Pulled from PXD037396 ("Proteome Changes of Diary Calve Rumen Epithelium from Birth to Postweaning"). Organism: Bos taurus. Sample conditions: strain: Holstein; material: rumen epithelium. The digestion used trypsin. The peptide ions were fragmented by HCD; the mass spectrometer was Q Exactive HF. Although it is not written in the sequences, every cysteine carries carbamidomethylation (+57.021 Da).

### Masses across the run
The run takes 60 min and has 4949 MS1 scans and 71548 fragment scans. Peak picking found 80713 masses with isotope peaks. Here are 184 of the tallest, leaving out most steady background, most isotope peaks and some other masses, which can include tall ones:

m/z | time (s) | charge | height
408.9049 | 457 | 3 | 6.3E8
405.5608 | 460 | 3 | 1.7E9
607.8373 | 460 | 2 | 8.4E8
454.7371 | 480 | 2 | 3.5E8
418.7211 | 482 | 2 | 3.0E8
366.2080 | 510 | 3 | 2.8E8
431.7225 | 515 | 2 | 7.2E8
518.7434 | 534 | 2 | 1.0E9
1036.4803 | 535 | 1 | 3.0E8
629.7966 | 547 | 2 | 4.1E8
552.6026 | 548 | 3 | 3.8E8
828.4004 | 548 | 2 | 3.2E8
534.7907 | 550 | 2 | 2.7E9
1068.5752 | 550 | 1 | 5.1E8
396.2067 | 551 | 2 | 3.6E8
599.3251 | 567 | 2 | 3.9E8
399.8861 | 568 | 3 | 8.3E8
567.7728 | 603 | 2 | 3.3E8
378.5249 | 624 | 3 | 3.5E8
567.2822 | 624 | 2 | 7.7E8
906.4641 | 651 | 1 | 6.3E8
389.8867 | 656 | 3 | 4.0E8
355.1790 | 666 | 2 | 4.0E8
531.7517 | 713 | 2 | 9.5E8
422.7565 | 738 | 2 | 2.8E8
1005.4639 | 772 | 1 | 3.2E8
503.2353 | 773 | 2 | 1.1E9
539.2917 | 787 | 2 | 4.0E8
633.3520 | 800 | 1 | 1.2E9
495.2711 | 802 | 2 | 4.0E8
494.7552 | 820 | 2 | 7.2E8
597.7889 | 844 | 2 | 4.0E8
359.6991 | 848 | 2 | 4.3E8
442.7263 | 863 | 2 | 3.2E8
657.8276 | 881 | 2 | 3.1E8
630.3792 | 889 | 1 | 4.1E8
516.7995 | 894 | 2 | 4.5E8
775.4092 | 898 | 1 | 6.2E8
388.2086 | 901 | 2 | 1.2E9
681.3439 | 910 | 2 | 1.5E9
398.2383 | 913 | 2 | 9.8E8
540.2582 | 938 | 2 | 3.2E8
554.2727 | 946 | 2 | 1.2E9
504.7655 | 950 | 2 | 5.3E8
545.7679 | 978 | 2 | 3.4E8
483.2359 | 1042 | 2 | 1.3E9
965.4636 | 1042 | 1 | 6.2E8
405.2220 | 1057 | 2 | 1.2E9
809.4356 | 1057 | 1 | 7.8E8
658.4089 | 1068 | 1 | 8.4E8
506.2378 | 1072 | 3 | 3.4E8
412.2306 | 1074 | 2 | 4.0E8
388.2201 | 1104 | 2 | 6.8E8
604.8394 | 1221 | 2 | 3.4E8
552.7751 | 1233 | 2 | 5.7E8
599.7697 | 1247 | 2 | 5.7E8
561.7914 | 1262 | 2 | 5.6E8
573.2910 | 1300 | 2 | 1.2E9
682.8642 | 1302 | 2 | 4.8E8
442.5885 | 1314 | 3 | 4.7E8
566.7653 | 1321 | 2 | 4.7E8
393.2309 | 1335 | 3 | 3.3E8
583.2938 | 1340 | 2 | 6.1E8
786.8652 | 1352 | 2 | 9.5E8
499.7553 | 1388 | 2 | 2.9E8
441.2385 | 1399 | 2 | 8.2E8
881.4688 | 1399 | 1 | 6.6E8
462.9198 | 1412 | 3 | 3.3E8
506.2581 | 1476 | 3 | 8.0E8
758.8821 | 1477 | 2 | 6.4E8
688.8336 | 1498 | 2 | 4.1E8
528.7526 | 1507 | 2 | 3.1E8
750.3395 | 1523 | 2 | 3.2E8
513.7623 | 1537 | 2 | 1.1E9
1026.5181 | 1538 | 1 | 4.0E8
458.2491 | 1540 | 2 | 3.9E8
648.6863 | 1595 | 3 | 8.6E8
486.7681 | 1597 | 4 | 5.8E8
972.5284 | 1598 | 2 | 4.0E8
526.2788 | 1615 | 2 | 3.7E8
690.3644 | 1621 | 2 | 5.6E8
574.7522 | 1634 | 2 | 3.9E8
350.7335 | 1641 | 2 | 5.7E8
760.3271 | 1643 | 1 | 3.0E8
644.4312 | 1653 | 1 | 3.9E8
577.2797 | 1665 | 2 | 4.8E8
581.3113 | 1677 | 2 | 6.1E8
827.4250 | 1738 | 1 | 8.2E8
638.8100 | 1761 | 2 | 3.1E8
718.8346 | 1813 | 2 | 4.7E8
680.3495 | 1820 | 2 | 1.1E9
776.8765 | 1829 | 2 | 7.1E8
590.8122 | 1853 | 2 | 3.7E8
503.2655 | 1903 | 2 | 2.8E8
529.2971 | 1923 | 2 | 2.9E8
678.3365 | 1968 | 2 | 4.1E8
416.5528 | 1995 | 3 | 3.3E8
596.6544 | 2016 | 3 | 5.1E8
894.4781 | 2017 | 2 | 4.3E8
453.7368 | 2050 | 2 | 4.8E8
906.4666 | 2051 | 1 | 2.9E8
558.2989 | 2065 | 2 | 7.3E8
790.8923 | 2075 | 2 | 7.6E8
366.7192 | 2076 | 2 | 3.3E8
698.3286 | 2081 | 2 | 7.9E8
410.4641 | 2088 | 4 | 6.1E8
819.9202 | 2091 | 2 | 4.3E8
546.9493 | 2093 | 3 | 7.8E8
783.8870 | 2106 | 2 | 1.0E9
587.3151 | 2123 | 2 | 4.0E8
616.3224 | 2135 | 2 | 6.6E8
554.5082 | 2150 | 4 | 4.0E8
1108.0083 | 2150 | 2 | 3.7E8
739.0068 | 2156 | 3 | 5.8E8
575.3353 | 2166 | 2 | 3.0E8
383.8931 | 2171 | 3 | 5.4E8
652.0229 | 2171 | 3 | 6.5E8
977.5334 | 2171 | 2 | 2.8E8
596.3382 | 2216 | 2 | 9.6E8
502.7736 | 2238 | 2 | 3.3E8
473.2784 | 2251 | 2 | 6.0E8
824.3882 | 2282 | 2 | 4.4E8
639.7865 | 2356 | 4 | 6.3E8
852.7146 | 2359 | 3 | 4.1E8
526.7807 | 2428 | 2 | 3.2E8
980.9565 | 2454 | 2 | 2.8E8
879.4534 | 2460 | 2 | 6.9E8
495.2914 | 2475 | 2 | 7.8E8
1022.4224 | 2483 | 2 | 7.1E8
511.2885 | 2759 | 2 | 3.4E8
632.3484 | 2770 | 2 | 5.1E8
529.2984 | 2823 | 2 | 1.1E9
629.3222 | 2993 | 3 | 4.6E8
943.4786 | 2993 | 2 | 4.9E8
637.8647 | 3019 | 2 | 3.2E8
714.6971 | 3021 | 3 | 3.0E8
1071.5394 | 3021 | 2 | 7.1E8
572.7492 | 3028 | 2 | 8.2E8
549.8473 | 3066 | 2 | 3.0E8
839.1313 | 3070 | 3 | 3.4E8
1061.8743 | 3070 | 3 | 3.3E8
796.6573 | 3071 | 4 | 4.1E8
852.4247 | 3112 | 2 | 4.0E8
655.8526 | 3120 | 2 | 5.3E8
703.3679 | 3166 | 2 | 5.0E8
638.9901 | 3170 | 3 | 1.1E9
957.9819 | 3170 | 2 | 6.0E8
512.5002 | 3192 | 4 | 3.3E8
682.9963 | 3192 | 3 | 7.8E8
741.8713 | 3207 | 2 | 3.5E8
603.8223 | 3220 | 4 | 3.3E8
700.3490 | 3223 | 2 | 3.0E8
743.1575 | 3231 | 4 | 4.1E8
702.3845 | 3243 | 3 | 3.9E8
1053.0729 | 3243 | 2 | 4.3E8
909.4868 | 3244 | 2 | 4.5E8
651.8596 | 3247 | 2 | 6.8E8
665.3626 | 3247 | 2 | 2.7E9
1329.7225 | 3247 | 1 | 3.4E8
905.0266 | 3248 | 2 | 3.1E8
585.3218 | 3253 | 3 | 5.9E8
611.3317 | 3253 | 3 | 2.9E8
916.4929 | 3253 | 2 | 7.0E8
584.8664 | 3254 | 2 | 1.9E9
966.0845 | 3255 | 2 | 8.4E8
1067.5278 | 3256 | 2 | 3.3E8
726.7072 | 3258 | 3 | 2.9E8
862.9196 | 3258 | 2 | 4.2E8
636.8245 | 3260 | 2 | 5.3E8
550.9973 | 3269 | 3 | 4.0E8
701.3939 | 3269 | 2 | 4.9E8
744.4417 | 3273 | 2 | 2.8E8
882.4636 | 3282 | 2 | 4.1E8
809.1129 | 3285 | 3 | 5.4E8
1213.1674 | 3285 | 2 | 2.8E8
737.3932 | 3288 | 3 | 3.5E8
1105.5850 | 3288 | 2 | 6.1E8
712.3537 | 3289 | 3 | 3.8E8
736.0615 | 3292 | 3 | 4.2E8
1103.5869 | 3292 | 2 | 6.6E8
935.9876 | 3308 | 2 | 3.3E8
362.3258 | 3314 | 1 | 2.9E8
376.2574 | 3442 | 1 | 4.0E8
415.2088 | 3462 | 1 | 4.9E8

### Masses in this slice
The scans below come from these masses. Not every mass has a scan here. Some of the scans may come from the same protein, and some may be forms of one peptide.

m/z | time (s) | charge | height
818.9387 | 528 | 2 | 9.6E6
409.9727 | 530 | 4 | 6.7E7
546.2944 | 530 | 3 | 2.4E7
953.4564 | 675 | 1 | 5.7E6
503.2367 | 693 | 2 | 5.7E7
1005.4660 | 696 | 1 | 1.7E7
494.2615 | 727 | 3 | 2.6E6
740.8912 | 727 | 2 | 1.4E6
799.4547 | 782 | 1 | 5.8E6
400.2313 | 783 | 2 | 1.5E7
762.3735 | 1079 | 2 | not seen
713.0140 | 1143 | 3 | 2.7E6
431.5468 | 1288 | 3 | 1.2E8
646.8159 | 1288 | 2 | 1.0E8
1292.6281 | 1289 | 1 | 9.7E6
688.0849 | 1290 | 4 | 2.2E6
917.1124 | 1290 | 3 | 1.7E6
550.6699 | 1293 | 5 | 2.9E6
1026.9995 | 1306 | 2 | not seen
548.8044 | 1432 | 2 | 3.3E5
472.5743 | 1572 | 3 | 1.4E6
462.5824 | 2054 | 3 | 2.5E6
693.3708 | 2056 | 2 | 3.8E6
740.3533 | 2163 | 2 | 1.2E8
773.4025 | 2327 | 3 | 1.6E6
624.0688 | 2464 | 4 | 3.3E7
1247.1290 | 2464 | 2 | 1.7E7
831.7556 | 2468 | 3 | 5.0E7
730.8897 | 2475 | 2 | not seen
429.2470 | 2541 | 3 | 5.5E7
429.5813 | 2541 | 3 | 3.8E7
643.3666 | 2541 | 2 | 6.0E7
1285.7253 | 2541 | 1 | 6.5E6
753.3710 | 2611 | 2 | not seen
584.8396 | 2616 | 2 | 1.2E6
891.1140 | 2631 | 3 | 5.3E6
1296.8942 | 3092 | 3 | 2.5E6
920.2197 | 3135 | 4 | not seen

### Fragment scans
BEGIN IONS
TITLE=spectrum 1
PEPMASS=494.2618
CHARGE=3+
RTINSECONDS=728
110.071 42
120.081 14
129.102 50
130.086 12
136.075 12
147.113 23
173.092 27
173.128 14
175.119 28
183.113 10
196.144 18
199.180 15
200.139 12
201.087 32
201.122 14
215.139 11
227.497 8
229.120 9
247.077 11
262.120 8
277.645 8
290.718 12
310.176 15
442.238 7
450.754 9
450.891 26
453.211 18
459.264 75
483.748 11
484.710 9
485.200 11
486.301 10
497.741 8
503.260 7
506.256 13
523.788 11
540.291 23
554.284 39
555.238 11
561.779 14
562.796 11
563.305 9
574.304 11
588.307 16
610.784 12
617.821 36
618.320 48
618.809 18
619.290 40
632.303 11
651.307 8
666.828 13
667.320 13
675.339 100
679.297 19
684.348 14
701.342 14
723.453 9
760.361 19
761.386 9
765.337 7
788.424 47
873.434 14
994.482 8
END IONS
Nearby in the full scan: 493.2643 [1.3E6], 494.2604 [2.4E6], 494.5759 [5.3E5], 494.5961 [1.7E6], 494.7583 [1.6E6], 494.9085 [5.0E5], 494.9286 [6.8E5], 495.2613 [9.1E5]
Marked peaks:
675.339 → b11++
618.320 → b10++
110.071 → Imm-H
554.284 → b9++
684.348 → y11++
666.828 → b11-NH3++
485.200 → y8-NH3++
484.710 → y8-H2O++
229.120 → y2-NH3
723.453 → b6
442.238 → b7++
Call: IKRPIDCSHQNL 0.99
From: Alpha-2-macroglobulin like 1 (A2ML1, F1MB32)

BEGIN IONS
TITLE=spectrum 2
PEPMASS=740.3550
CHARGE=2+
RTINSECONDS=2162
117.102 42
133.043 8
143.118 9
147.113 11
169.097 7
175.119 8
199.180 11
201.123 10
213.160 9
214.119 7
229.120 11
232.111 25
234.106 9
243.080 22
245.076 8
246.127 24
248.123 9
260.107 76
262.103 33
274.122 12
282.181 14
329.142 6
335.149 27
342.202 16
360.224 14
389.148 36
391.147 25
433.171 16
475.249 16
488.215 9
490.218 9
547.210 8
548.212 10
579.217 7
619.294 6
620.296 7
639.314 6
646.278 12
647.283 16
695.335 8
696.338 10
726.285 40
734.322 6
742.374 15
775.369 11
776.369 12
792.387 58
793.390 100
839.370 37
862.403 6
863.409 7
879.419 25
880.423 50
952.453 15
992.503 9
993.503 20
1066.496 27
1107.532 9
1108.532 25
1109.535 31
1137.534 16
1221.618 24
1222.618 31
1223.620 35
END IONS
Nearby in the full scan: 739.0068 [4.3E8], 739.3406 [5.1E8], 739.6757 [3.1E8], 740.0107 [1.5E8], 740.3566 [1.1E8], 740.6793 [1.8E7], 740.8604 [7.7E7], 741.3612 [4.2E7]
Marked peaks:
260.107 → b2
792.387 → y7
389.148 → internal CLD
879.419 → y8
232.111 → a2
433.171 → internal PGYD
475.249 → y4
342.202 → internal LDL
360.224 → y3
646.278 → internal PGYDNV
147.113 → y1
775.369 → y7-NH3
488.215 → b4
1107.532 → y10
992.503 → y9
547.210 → internal PGYDN
695.335 → y6
133.043 → Imm-C(cam)
620.296 → y5-H2O
862.403 → y8-NH3
Call: VCLDLSPGYDNVK 0.90
From: Alpha-2-macroglobulin like 1 (A2ML1, F1MB32)

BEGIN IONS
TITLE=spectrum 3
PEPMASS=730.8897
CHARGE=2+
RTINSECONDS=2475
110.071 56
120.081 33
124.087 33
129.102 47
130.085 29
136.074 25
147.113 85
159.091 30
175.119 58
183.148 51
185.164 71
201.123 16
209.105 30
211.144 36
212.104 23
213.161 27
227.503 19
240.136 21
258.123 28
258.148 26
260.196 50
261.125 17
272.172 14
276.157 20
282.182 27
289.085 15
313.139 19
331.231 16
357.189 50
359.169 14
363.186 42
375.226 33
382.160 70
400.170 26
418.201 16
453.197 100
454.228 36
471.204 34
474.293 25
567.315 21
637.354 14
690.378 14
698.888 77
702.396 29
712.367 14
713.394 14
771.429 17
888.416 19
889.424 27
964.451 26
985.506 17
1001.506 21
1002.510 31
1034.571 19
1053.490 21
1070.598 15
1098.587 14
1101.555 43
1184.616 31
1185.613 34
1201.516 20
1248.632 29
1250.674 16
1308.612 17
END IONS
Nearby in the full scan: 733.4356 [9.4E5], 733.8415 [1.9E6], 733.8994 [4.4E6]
Marked peaks:
147.113 → y1
698.888 → precursor-CH4SO++
185.164 → a2
129.102 → y1-H2O
363.186 → y3
1185.613 → b9
1184.616 → y9-CH4SO
159.091 → Imm-W
130.085 → y1-NH3
1248.632 → y9
213.161 → b2
258.148 → y2-H2O
276.157 → y2
985.506 → b7
1250.674 → b10-CH4SO
1070.598 → a8
1098.587 → b8
Call: LVM[Oxidation]WRPWISEK 0.98
From: Alpha-2-macroglobulin like 1 (A2ML1, F1MB32)

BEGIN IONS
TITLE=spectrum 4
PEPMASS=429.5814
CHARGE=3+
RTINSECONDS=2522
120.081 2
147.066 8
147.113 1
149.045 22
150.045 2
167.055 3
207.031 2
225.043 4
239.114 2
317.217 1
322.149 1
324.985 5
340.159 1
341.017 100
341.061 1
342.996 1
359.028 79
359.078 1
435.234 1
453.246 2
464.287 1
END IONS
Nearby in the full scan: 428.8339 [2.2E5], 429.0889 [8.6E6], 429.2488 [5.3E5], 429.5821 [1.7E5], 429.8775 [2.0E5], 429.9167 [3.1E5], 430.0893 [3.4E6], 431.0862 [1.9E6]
Marked peaks:
453.246 → b4
239.114 → b2
120.081 → Imm-F
464.287 → y4
435.234 → b4-H2O
340.159 → b3
317.217 → y3
147.113 → y1
322.149 → b3-H2O
Call: THTLLQQFGLK isolated at M+1 0.90
From: Alpha-2-macroglobulin like 1 (A2ML1, F1MB32)

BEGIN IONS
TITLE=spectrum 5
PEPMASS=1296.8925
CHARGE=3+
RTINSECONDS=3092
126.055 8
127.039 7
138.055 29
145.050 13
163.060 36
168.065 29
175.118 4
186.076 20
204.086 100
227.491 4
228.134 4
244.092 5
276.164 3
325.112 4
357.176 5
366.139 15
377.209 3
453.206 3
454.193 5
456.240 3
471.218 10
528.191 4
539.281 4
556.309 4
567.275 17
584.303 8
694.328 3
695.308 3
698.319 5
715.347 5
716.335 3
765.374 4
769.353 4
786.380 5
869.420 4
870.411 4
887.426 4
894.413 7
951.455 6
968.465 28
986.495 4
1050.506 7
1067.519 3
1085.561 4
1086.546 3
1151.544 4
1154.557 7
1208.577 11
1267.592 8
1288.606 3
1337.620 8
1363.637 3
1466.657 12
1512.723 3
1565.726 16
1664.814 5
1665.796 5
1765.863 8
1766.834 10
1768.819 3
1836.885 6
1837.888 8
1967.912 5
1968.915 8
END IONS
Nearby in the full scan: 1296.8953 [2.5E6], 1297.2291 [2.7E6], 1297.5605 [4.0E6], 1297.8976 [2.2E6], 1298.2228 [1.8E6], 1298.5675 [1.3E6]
Marked peaks: nothing assigned
Call: not identified

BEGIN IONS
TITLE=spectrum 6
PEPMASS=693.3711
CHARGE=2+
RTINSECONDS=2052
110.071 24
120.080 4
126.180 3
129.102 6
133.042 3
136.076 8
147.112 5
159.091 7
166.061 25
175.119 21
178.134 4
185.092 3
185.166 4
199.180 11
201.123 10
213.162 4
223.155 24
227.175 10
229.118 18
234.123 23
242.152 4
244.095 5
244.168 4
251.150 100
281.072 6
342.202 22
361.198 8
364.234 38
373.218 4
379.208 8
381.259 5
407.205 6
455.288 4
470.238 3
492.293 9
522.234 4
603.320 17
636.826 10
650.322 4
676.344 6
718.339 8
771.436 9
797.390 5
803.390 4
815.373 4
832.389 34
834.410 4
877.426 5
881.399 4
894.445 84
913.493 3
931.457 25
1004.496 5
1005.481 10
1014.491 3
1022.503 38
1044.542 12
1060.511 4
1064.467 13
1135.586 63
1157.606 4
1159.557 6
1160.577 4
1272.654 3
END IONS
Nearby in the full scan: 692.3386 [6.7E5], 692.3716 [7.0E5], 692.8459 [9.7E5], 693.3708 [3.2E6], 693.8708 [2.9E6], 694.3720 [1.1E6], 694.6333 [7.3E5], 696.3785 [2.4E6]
Marked peaks:
251.150 → b2
894.445 → y7
1135.586 → y9
364.234 → b3
1022.503 → y8
110.071 → Imm-H
223.155 → a2
175.119 → y1
1005.481 → y8-NH3
636.826 → y10++
492.293 → b4
136.076 → Imm-Y
379.208 → internal HLQ
877.426 → y7-NH3
797.390 → y6
1004.496 → y8-H2O
120.080 → Imm-F
373.218 → y3
650.322 → y5
522.234 → internal PFYN
470.238 → y4-NH3
1272.654 → y10
Call: LHLQPFYNPTR 0.99
From: Alpha-2-macroglobulin like 1 (A2ML1, F1MB32)

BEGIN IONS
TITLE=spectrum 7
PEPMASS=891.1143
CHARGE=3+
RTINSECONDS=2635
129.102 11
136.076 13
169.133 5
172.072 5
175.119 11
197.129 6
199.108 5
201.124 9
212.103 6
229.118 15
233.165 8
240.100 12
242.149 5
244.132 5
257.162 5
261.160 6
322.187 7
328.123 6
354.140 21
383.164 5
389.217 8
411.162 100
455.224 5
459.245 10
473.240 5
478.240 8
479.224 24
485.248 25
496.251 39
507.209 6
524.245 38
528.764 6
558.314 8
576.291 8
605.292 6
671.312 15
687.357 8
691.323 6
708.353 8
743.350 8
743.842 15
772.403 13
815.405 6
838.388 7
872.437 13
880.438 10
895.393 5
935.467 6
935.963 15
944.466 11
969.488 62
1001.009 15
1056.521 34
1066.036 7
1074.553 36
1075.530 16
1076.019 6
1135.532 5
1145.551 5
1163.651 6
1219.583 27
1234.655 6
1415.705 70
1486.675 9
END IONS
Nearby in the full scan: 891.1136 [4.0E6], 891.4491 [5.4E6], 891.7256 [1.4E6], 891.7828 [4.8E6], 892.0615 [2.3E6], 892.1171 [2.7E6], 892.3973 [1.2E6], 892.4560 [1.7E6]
Marked peaks:
411.162 → b4
1415.705 → y12
969.488 → y8
496.251 → a5
524.245 → b5
1074.553 → y18++
1056.521 → y9
1219.583 → y10
485.248 → y8++
354.140 → b3
229.118 → internal EV
671.312 → b6
1001.009 → y17++
935.963 → y16-NH3++
772.403 → y13++
872.437 → y7
136.076 → Imm-Y
240.100 → b2
175.119 → y1
944.466 → y16++
459.245 → y3
880.438 → y15++
201.124 → internal EV-CO
558.314 → y4
687.357 → y5
389.217 → internal FIQ
233.165 → internal IF-CO
708.353 → y12++
322.187 → y2
1066.036 → y18-NH3++
261.160 → internal IF
935.467 → y16-H2O++
197.129 → internal PV
528.764 → y9++
212.103 → a2
383.164 → a4
172.072 → internal NG
242.149 → internal IQ
169.133 → internal PV-CO
Call: [Gln->pyro-Glu]-QQNGIFIQTDKPVYSPGQEVHFR 0.99
From: Alpha-2-macroglobulin like 1 (A2ML1, F1MB32)

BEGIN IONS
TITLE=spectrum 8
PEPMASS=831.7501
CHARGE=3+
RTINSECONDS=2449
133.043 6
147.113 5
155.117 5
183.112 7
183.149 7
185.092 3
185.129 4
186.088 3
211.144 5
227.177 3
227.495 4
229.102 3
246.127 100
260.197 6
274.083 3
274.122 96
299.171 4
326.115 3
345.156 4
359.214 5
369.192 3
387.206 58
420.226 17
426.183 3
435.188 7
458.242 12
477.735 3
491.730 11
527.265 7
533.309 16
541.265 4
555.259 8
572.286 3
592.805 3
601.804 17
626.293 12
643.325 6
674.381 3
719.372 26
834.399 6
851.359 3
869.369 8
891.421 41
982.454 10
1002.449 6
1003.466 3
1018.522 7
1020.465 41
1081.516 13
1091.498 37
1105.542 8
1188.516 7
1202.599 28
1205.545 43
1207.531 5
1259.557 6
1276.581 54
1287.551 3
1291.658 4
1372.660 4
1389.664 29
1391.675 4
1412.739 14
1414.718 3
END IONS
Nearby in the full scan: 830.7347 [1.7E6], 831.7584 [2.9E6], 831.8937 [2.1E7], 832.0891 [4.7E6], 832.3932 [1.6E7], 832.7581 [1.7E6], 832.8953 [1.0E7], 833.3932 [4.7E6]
Marked peaks:
1202.599 → y12
601.804 → y12++
1412.739 → y14
1081.516 → b9
491.730 → b8++
982.454 → b8
869.369 → b7
1105.542 → y11
1018.522 → y10
435.188 → b7++
133.043 → Imm-C(cam)
541.265 → b9++
1291.658 → b11
674.381 → y6
426.183 → b7-H2O++
851.359 → b7-H2O
Call: HLHCSSFLVPLPSGGTEEVATVR 0.90
From: Alpha-2-macroglobulin like 1 (A2ML1, F1MB32)
Apparently also in the isolation window: CLLANAEGDGELCIK [z=2] - y1 147.113, y2 260.197, b2 274.122, b3 387.206, y3 420.226, b4 458.242, y4 533.309, b5 572.286, b6 643.325, y6 719.372, y7 834.399, y8 891.421, y9 1020.465, y10 1091.498, y11 1205.545, y12 1276.581, y13 1389.664

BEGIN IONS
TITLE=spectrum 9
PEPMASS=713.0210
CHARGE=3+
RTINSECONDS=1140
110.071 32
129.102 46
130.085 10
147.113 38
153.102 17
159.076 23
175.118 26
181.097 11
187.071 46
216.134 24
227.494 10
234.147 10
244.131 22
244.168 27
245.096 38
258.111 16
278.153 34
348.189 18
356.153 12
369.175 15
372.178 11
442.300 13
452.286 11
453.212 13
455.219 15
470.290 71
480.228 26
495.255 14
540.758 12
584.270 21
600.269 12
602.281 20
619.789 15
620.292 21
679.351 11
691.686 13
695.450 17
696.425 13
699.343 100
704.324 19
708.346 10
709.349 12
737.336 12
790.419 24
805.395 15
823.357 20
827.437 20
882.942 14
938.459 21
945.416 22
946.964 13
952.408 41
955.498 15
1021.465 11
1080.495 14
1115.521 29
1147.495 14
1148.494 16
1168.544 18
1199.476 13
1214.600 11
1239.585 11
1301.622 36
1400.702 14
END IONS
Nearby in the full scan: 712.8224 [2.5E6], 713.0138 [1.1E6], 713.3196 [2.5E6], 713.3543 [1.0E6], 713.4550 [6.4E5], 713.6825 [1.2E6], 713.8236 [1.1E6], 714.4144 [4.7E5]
Marked peaks:
699.343 → y5
245.096 → b2
1301.622 → y10
110.071 → Imm-H
1115.521 → y8
175.118 → y1
938.459 → y7-NH3
827.437 → y6
369.175 → b7++
955.498 → y7
882.942 → y15++
1400.702 → y11
453.212 → b9-H2O++
946.964 → y16++
600.269 → b6
737.336 → b7
1214.600 → y9
181.097 → b2-CH4SO
Call: PM[Oxidation]QGVAHVSVCQKPYTYR 0.55; else P[Oxidation]MQGVAHVSVCQKPYTYR 0.30
From: Alpha-2-macroglobulin like 1 (A2ML1, F1MB32)

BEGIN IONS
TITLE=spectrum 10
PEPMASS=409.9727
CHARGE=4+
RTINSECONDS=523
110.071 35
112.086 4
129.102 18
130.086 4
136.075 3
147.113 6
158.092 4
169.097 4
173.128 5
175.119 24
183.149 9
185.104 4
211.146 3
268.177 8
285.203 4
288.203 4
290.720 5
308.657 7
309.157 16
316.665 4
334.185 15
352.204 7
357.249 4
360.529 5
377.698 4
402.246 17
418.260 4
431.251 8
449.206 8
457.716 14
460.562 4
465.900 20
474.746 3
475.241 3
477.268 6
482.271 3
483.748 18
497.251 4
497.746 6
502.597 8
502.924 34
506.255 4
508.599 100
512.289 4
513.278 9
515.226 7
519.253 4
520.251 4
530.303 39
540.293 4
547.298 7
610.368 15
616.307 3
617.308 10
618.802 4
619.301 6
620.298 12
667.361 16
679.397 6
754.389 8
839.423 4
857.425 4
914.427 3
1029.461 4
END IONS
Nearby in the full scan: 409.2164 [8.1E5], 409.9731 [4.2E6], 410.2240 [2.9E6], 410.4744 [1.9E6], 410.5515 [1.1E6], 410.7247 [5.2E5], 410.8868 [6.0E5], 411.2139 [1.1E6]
Marked peaks:
508.599 → y12+++
530.303 → y4
110.071 → Imm-H
175.119 → y1
465.900 → y11+++
402.246 → y3
667.361 → y5
334.185 → y5++
457.716 → y7++
620.298 → y10++
513.278 → y4-NH3
183.149 → internal PI-CO
754.389 → y6
449.206 → y7-NH3++
515.226 → y8++
377.698 → y6++
1029.461 → y8
158.092 → y1-NH3
288.203 → y2
112.086 → Imm-R-NH3
285.203 → internal KR
914.427 → y7
211.146 → internal PI
482.271 → internal RPID
Call: IKRPIDCSHQNLR 0.99
From: Alpha-2-macroglobulin like 1 (A2ML1, F1MB32)

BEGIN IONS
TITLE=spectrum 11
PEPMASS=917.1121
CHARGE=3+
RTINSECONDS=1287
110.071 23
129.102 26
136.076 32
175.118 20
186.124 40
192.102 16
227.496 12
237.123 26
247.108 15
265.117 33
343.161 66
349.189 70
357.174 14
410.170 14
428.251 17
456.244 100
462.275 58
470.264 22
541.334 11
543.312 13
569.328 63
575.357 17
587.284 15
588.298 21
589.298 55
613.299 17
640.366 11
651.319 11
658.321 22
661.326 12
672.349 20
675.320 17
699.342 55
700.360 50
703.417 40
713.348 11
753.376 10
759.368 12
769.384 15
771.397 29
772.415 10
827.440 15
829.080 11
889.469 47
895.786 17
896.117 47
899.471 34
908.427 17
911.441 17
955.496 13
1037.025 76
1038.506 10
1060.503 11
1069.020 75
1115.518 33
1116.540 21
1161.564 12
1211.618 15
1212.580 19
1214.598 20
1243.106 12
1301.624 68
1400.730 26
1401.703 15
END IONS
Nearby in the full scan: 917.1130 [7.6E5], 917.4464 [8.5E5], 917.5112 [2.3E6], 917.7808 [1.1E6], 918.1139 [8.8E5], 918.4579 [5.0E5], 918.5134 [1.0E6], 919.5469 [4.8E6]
Marked peaks:
1037.025 → y18-CH4SO++
1069.020 → y18++
349.189 → internal YGK
1301.624 → y10
699.342 → y5
1115.518 → y8
265.117 → b2
136.076 → Imm-Y
237.123 → a2
110.071 → Imm-H
175.118 → y1
1214.598 → y9
1212.580 → b11
675.320 → b12++
911.441 → precursor-NH3+++
613.299 → b5
827.440 → y6
247.108 → b2-H2O
769.384 → y12++
410.170 → b3-H2O
955.496 → y7
1161.564 → y20++
1243.106 → y21++
759.368 → b14-H2O++
1060.503 → y18-NH3++
651.319 → y10++
Call: YTYGKPM[Oxidation]QGVAHVSVCQKPYTYR 0.99
From: Alpha-2-macroglobulin like 1 (A2ML1, F1MB32)

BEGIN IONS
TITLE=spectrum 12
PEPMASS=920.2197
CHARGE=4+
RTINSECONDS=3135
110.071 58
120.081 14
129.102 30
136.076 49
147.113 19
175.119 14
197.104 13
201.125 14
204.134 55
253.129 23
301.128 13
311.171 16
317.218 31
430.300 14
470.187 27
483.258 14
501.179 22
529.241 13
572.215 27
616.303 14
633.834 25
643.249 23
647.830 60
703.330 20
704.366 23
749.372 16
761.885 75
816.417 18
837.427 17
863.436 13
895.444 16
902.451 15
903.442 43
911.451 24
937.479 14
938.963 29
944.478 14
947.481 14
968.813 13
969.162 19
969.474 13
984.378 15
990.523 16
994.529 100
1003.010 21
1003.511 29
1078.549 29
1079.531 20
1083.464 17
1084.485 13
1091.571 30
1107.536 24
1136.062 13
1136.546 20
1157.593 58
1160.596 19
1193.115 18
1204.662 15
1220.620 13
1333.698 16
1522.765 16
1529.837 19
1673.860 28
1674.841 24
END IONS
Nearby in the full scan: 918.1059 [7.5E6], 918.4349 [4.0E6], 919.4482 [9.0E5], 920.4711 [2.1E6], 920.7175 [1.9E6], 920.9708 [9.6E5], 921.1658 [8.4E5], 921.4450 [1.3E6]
Marked peaks:
994.529 → b9
761.885 → b13++
647.830 → b11++
1157.593 → b10
110.071 → Imm-H
204.134 → y2
136.076 → Imm-Y
903.442 → b16++
317.218 → y3
1091.571 → y9
129.102 → y1-H2O
1078.549 → y19++
938.963 → b17++
1003.511 → b18++ isotope
470.187 → internal PDQE
704.366 → b12++
1003.010 → b18++
147.113 → y1
837.427 → y14++
1522.765 → b13
990.523 → y8
895.444 → y23+++
1333.698 → y11
1204.662 → y10
430.300 → y4
120.081 → Imm-F
483.258 → internal PADAK
529.241 → internal DYHI
1136.062 → y20++
197.104 → b2-NH3
301.128 → internal YH
Call: GRPQEVLVDYHIDPADAKPDQEITFSYYLIGK 0.99
From: Alpha-2-macroglobulin like 1 (A2ML1, F1MB32)

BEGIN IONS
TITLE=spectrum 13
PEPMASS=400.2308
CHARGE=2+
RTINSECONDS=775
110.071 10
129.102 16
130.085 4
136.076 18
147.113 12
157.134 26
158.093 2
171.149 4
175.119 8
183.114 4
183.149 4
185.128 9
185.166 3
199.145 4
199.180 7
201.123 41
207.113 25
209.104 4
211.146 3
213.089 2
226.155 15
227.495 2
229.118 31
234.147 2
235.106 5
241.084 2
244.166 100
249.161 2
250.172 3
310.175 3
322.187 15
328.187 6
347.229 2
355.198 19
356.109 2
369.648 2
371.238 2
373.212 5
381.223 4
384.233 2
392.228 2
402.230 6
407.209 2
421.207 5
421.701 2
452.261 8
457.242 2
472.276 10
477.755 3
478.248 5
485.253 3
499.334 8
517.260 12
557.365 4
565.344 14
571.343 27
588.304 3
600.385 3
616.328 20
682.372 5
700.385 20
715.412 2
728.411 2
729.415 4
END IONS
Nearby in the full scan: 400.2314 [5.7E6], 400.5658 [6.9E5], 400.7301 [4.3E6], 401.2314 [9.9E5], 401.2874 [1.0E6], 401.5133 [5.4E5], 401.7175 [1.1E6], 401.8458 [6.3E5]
Marked peaks:
244.166 → y2
201.123 → a2
229.118 → b2
571.343 → y5
700.385 → y6
355.198 → y3-H2O
129.102 → y1-H2O
226.155 → y2-H2O
147.113 → y1
472.276 → y4
328.187 → b3
373.212 → y3
682.372 → y6-H2O
199.145 → internal VV
171.149 → internal VV-CO
130.085 → y1-NH3
310.175 → b3-H2O
Call: VEVVEPK 0.99
From: Alpha-2-macroglobulin like 1 (A2ML1, F1MB32)

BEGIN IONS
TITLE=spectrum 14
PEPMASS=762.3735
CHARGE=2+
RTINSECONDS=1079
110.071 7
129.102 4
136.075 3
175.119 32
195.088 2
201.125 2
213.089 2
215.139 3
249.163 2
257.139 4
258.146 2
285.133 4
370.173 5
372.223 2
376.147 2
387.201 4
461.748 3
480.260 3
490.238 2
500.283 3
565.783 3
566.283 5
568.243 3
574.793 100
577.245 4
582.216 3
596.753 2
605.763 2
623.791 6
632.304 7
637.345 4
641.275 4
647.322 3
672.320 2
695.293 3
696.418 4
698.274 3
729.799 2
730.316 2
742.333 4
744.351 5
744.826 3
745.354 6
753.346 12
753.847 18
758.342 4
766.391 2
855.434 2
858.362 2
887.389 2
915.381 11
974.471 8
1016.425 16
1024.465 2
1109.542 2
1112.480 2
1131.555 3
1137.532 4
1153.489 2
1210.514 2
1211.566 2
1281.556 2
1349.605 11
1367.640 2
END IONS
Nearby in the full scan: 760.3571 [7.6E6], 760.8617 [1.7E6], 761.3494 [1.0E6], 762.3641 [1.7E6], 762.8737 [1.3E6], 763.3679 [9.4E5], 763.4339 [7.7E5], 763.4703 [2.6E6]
Marked peaks:
574.793 → y9++
175.119 → y1
753.847 → precursor-NH3++
753.346 → precursor-H2O++
1349.605 → b11
632.304 → y10++
110.071 → Imm-H
623.791 → y10-NH3++
566.283 → y9-NH3++
370.173 → y3-NH3
387.201 → y3
1137.532 → b9
637.345 → y5
758.342 → b6
461.748 → y7++
565.783 → y9-H2O++
136.075 → Imm-Y
1131.555 → y9-NH3
500.283 → y4
766.391 → y6
213.089 → internal PD
1024.465 → b8
1109.542 → a9
672.320 → y11-NH3++
376.147 → b3
887.389 → b7
Call: YPDPEREHLPDR 0.90
From: Alpha-2-macroglobulin like 1 (A2ML1, F1MB32)

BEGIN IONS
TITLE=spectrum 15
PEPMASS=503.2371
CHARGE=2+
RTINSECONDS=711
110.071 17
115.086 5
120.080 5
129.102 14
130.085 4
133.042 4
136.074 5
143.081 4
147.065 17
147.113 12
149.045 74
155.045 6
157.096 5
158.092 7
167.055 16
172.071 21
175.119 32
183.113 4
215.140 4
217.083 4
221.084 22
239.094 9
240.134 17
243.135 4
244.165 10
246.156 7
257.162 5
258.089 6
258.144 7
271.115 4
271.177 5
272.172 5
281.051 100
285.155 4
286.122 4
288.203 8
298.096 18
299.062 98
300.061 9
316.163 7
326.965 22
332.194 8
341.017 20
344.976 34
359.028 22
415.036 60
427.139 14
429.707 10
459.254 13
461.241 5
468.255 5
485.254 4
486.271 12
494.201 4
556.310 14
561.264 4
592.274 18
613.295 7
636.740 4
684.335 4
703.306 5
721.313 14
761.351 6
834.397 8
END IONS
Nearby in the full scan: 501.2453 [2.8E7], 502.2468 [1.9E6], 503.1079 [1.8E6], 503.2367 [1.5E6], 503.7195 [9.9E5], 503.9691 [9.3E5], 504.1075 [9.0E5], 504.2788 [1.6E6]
Marked peaks:
172.071 → b2
592.274 → y5
721.313 → y6
129.102 → y1-H2O
147.113 → y1
332.194 → y3
834.397 → y7
258.144 → y2-NH3
155.045 → b2-NH3
461.241 → y4
703.306 → y6-H2O
257.162 → a3
130.085 → y1-NH3
285.155 → b3
Call: GNLEMEGQK 0.90
From: Alpha-2-macroglobulin like 1 (A2ML1, F1MB32)

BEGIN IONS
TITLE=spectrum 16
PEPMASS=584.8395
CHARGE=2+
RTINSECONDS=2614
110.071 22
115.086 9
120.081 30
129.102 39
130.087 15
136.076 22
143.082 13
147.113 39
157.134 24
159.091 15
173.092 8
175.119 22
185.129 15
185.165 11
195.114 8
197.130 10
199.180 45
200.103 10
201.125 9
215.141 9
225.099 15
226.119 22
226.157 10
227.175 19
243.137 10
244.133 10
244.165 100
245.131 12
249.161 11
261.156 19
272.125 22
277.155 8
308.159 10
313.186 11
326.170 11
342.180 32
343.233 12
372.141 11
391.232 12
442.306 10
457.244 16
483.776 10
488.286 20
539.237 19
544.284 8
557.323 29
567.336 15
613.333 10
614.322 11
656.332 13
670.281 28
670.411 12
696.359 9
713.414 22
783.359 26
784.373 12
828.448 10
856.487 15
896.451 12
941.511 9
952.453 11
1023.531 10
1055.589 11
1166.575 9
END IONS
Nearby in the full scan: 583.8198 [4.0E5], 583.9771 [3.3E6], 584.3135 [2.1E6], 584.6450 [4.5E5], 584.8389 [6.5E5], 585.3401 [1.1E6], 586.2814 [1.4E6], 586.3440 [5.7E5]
Marked peaks:
244.165 → y2
147.113 → y1
129.102 → y1-H2O
557.323 → y5
157.134 → a2
856.487 → y7
130.087 → y1-NH3
159.091 → Imm-W
185.129 → b2
343.233 → y3
670.411 → y6
313.186 → b3
1055.589 → y9
442.306 → y4
226.157 → y2-H2O
Call: IAQWLN[Deamidated]VVPK 0.98
From: Alpha-2-macroglobulin like 1 (A2ML1, F1MB32)

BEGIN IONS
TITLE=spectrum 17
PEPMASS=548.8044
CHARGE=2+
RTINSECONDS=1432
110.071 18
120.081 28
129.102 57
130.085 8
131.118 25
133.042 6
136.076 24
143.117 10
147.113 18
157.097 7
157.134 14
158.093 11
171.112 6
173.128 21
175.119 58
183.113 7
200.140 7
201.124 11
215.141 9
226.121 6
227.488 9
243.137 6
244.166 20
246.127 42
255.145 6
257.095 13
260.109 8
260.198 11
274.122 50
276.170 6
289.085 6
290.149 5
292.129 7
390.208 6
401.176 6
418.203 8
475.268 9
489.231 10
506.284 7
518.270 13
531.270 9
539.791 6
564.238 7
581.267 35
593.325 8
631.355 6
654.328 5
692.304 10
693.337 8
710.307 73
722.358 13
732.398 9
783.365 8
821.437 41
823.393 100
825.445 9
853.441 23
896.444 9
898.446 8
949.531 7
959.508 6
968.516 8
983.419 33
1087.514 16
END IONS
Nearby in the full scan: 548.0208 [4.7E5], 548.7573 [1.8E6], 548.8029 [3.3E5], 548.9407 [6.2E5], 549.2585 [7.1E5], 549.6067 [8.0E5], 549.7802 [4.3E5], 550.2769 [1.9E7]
Marked peaks:
129.102 → y1-H2O
821.437 → y7
120.081 → Imm-F
853.441 → b7
244.166 → y2
147.113 → y1
825.445 → a7
475.268 → y8++
130.085 → y1-NH3
593.325 → y5
949.531 → y8
276.170 → b2
Call: FKVEVVEPK plus a sodium ion in place of a proton (+21.982 Da), site not determined 0.90
From: Alpha-2-macroglobulin like 1 (A2ML1, F1MB32)

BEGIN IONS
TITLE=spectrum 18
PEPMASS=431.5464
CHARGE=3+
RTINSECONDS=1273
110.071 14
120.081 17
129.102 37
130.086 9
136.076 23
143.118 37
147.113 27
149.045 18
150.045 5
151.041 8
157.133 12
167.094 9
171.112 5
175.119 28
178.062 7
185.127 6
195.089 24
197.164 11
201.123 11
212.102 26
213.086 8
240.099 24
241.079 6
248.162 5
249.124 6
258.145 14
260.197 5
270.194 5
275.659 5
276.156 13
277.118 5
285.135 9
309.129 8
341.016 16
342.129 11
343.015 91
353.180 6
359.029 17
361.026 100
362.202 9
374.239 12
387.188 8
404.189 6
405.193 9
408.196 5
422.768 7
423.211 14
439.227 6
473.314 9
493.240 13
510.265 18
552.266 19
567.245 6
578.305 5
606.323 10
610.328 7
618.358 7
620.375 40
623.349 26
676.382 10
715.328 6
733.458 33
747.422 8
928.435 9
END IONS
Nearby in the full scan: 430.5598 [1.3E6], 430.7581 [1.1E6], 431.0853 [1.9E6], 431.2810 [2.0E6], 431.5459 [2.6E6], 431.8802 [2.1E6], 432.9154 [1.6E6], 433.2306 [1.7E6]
Marked peaks:
129.102 → y1-H2O
143.118 → a2
147.113 → y1
136.076 → Imm-Y
552.266 → y4
120.081 → Imm-F
258.145 → y2-H2O
110.071 → Imm-H
276.156 → y2
928.435 → y7
130.086 → y1-NH3
405.193 → y3
387.188 → y3-H2O
309.129 → internal GHN
715.328 → y5
408.196 → internal GHNV
171.112 → b2
578.305 → b6
Call: GIGHNVYFEEK 0.99
From: Alpha-2-macroglobulin like 1 (A2ML1, F1MB32)

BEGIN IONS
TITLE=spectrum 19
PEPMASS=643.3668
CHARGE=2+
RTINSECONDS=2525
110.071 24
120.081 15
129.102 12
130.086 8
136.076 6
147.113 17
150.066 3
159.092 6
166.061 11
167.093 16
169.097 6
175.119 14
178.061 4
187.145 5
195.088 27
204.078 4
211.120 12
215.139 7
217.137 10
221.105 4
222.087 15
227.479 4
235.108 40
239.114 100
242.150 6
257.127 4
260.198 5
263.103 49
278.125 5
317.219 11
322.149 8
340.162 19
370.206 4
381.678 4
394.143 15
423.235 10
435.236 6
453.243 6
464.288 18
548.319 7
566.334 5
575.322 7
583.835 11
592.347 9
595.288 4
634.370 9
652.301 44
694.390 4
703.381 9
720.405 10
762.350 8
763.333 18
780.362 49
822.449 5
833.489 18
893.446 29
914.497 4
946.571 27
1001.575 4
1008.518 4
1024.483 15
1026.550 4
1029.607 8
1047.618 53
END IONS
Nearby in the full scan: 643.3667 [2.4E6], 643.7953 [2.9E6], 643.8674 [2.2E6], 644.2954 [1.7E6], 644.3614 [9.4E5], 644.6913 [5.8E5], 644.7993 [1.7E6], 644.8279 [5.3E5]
Marked peaks:
239.114 → b2
1047.618 → y9
946.571 → y8
110.071 → Imm-H
340.162 → b3
464.288 → y4
833.489 → y7
147.113 → y1
120.081 → Imm-F
211.120 → a2
129.102 → y1-H2O
317.219 → y3
583.835 → y10-H2O++
720.405 → y6
592.347 → y5
703.381 → y6-NH3
1029.607 → y9-H2O
322.149 → b3-H2O
130.086 → y1-NH3
548.319 → b5-H2O
215.139 → internal TL
575.322 → y5-NH3
242.150 → internal LQ
453.243 → b4
435.236 → b4-H2O
566.334 → b5
822.449 → b7
187.145 → internal TL-CO
260.198 → y2
221.105 → b2-H2O
694.390 → b6
1008.518 → b9-H2O
257.127 → internal QQ
Call: THTLLQQFGLK 0.99
From: Alpha-2-macroglobulin like 1 (A2ML1, F1MB32)
Apparently also in the isolation window: DFMIQGGDFTR [z=2] - y1 175.119, b2 263.103, b3 394.143, y3 423.235, y5 595.288, y7 780.362, y8 893.446, y9 1024.483

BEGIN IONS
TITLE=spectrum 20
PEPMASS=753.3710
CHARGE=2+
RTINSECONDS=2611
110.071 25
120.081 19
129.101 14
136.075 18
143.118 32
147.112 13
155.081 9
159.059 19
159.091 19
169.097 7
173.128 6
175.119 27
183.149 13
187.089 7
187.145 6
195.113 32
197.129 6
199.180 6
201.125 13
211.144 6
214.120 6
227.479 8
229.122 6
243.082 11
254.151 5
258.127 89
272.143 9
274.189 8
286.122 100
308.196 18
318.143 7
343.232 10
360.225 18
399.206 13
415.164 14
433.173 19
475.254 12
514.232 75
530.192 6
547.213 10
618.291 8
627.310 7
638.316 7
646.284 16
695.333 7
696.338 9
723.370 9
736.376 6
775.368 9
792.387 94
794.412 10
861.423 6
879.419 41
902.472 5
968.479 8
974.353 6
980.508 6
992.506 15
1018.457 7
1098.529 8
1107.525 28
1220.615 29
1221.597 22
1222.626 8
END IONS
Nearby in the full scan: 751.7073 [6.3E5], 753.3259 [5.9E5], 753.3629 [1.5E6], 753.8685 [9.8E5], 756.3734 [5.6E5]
Compared with scan 2, this peptide measures about 26.03 Da heavier. Shared peaks include that scan's y1, y3, y4, y6, y7, y8, y9 and y10.
Marked peaks:
286.122 → b2
792.387 → y7
258.127 → a2
514.232 → b4
879.419 → y8
1220.615 → y11
1107.525 → y10
433.173 → internal PGYD
136.075 → Imm-Y
360.225 → y3
646.284 → internal PGYDNV
992.506 → y9
129.101 → y1-H2O
147.112 → y1
201.125 → internal LS
399.206 → b3
475.254 → y4
547.213 → internal PGYDN
696.338 → b6-H2O
775.368 → y7-NH3
155.081 → internal PG
638.316 → y5
318.143 → internal PGY
627.310 → b5
695.333 → y6
173.128 → internal LS-CO
861.423 → y8-H2O
214.120 → internal NV
Call: [Delta:H(2)C(2)]-VCLDLSPGYDNVK 0.90
From: Alpha-2-macroglobulin like 1 (A2ML1, F1MB32)

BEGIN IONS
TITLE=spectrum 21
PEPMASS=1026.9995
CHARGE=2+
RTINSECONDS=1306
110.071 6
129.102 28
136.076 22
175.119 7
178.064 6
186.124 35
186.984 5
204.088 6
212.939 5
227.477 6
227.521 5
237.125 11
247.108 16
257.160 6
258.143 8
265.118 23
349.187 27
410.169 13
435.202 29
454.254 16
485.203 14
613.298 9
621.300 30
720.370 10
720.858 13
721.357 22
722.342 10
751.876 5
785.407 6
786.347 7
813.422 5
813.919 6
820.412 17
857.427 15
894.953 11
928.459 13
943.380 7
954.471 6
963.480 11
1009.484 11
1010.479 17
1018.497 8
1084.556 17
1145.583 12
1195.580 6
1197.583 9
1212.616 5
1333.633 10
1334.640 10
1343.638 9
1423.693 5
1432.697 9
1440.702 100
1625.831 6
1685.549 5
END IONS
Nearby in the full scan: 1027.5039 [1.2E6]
Against scan 11, the neutral mass is about 696.33 Da lighter. Shared peaks include scan 11's b2 and b5. Moved by the same mass, divided by the ion's charge: that scan's y18++ to 720.858 (y13++ here), y21++ to 894.953 (y16++ here).
Marked peaks:
1440.702 → y13
186.124 → internal GK
621.300 → y5
435.202 → y3
129.102 → y1-H2O
349.187 → internal YGK
265.118 → b2
136.076 → Imm-Y
721.357 → y13++ isotope
1084.556 → y10
247.108 → b2-H2O
857.427 → y7
485.203 → b4
720.858 → y13++
410.169 → b3-H2O
928.459 → y8
237.125 → a2
894.953 → y16++
1333.633 → b12
1334.640 → b12 isotope
720.370 → y6
1343.638 → y12
613.298 → b5
1432.697 → b13
258.143 → y2-NH3
1018.497 → precursor-NH3++
1195.580 → y11-NH3
1625.831 → y15
813.919 → y15++ isotope
257.160 → y2-H2O
110.071 → Imm-H
813.422 → y15++
1423.693 → y13-NH3
1212.616 → y11
Call: YTYGKPMQGVAHVSVCQK 0.99
From: Alpha-2-macroglobulin like 1 (A2ML1, F1MB32)

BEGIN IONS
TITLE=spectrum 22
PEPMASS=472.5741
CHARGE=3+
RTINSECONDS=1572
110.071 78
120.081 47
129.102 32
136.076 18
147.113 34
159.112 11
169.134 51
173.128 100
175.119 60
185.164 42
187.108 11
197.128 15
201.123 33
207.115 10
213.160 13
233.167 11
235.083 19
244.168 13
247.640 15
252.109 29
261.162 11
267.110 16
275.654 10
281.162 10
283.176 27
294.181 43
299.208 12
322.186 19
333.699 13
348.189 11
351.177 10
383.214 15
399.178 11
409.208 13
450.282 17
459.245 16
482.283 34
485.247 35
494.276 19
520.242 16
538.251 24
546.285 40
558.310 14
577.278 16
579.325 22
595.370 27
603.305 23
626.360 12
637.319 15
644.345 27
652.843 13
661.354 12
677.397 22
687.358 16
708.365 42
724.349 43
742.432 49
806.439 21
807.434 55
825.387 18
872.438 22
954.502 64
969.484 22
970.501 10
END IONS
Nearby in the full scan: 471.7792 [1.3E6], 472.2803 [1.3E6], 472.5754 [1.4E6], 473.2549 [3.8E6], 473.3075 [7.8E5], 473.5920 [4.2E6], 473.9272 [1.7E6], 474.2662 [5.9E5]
Relative to scan 7, this peptide measures about 1255.62 Da lighter. Recurring here: that scan's y1, y2, y3, y4, y5, y7, y8 and y8++.
Marked peaks:
110.071 → Imm-H
175.119 → y1
169.134 → a2
120.081 → Imm-F
485.247 → y8++
872.438 → y7
969.484 → y8
322.186 → y2
136.076 → Imm-Y
459.245 → y3
687.358 → y5
197.128 → b2
558.310 → y4
Call: PVYSPGQEVHFR 0.99
From: Alpha-2-macroglobulin like 1 (A2ML1, F1MB32)

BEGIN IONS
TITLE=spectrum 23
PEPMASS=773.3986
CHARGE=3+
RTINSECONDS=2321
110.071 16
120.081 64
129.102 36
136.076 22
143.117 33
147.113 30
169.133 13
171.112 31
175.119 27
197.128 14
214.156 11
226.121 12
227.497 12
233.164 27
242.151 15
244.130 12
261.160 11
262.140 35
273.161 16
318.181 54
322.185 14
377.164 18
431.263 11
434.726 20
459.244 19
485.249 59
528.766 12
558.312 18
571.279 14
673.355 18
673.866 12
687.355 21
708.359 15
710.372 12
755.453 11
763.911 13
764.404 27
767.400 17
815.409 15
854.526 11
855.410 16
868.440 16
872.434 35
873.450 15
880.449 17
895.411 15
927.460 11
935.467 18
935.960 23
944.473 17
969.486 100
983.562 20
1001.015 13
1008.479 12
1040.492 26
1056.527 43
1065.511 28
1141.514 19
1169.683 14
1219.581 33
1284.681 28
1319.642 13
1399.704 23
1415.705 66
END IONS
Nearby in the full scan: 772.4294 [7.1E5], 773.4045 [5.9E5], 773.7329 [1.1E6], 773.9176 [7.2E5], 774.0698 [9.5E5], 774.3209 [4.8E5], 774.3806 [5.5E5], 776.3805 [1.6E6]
Against scan 22, the neutral mass is about 902.47 Da heavier. Recurring here: scan 22's y1, y2, y3, y4, y5, y7, y8 and y8++.
Marked peaks:
969.486 → y8
1415.705 → y12
120.081 → Imm-F
485.249 → y8++
318.181 → b3
1056.527 → y9
872.434 → y7
143.117 → a2
1219.581 → y10
171.112 → b2
233.164 → internal IF-CO
175.119 → y1
935.960 → y16-NH3++
136.076 → Imm-Y
687.355 → y5
459.244 → y3
935.467 → y16-H2O++
558.312 → y4
880.449 → y15++
944.473 → y16++
767.400 → precursor-H2O+++
110.071 → Imm-H
855.410 → y7-NH3
242.151 → internal IQ
815.409 → y6
708.359 → y12++
322.185 → y2
197.128 → internal PV
1001.015 → y17++
169.133 → internal PV-CO
528.766 → y9++
244.130 → internal DK
261.160 → internal IF
214.156 → internal IQ-CO
431.263 → b4
Call: GIFIQTDKPVYSPGQEVHFR 0.99
From: Alpha-2-macroglobulin like 1 (A2ML1, F1MB32)

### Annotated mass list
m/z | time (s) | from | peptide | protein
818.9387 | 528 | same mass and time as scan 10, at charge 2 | IKRPIDCSHQNLR | A2ML1
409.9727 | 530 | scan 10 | IKRPIDCSHQNLR | A2ML1
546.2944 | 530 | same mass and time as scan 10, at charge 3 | IKRPIDCSHQNLR | A2ML1
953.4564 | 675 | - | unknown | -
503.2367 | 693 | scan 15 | GNLEMEGQK | A2ML1
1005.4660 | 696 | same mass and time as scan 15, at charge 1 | GNLEMEGQK | A2ML1
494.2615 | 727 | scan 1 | IKRPIDCSHQNL | A2ML1
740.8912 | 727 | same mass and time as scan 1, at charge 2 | IKRPIDCSHQNL | A2ML1
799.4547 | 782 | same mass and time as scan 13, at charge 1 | VEVVEPK | A2ML1
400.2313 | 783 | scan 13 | VEVVEPK | A2ML1
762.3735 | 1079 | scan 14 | YPDPEREHLPDR | A2ML1
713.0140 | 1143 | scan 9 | PM[Oxidation]QGVAHVSVCQKPYTYR (site uncertain) | A2ML1
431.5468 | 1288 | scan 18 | GIGHNVYFEEK | A2ML1
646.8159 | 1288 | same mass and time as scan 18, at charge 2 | GIGHNVYFEEK | A2ML1
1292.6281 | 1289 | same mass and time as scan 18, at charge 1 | GIGHNVYFEEK | A2ML1
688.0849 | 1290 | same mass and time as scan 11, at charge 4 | YTYGKPM[Oxidation]QGVAHVSVCQKPYTYR | A2ML1
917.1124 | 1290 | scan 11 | YTYGKPM[Oxidation]QGVAHVSVCQKPYTYR | A2ML1
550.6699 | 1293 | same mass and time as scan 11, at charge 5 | YTYGKPM[Oxidation]QGVAHVSVCQKPYTYR | A2ML1
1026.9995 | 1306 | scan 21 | YTYGKPMQGVAHVSVCQK | A2ML1
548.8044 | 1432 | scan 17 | FKVEVVEPK, carrying a sodium ion in place of a proton (+21.982 Da) at an undetermined site | A2ML1
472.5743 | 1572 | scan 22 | PVYSPGQEVHFR | A2ML1
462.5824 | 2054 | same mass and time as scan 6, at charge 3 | LHLQPFYNPTR | A2ML1
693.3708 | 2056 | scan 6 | LHLQPFYNPTR | A2ML1
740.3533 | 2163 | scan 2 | VCLDLSPGYDNVK | A2ML1
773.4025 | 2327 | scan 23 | GIFIQTDKPVYSPGQEVHFR | A2ML1
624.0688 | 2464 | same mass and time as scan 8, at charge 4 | HLHCSSFLVPLPSGGTEEVATVR | A2ML1
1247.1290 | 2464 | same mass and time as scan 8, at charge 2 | HLHCSSFLVPLPSGGTEEVATVR | A2ML1
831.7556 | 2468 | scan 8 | HLHCSSFLVPLPSGGTEEVATVR | A2ML1
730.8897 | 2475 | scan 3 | LVM[Oxidation]WRPWISEK | A2ML1
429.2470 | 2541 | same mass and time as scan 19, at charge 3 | THTLLQQFGLK | A2ML1
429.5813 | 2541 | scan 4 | THTLLQQFGLK isolated at M+1 | A2ML1
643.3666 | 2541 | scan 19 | THTLLQQFGLK | A2ML1
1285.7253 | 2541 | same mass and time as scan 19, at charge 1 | THTLLQQFGLK | A2ML1
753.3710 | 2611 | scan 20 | [Delta:H(2)C(2)]-VCLDLSPGYDNVK | A2ML1
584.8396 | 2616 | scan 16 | IAQWLN[Deamidated]VVPK | A2ML1
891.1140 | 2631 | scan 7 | [Gln->pyro-Glu]-QQNGIFIQTDKPVYSPGQEVHFR | A2ML1
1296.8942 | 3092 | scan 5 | unknown | -
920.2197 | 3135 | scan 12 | GRPQEVLVDYHIDPADAKPDQEITFSYYLIGK | A2ML1

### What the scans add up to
- Scans 1, 2, 3, 4, 6, 7, 8, 9, 10, 11, 12, 13, 14, 15, 16, 17, 18, 19, 20, 21, 22 and 23: 20 peptides of Alpha-2-macroglobulin like 1 (A2ML1, F1MB32). These scans cover residues 41-53, 64-74, 77-99, 102-112, 120-142, 170-179, 221-229, 246-280, 441-451, 466-506, 659-669 and 689-701 of its 1458 residues.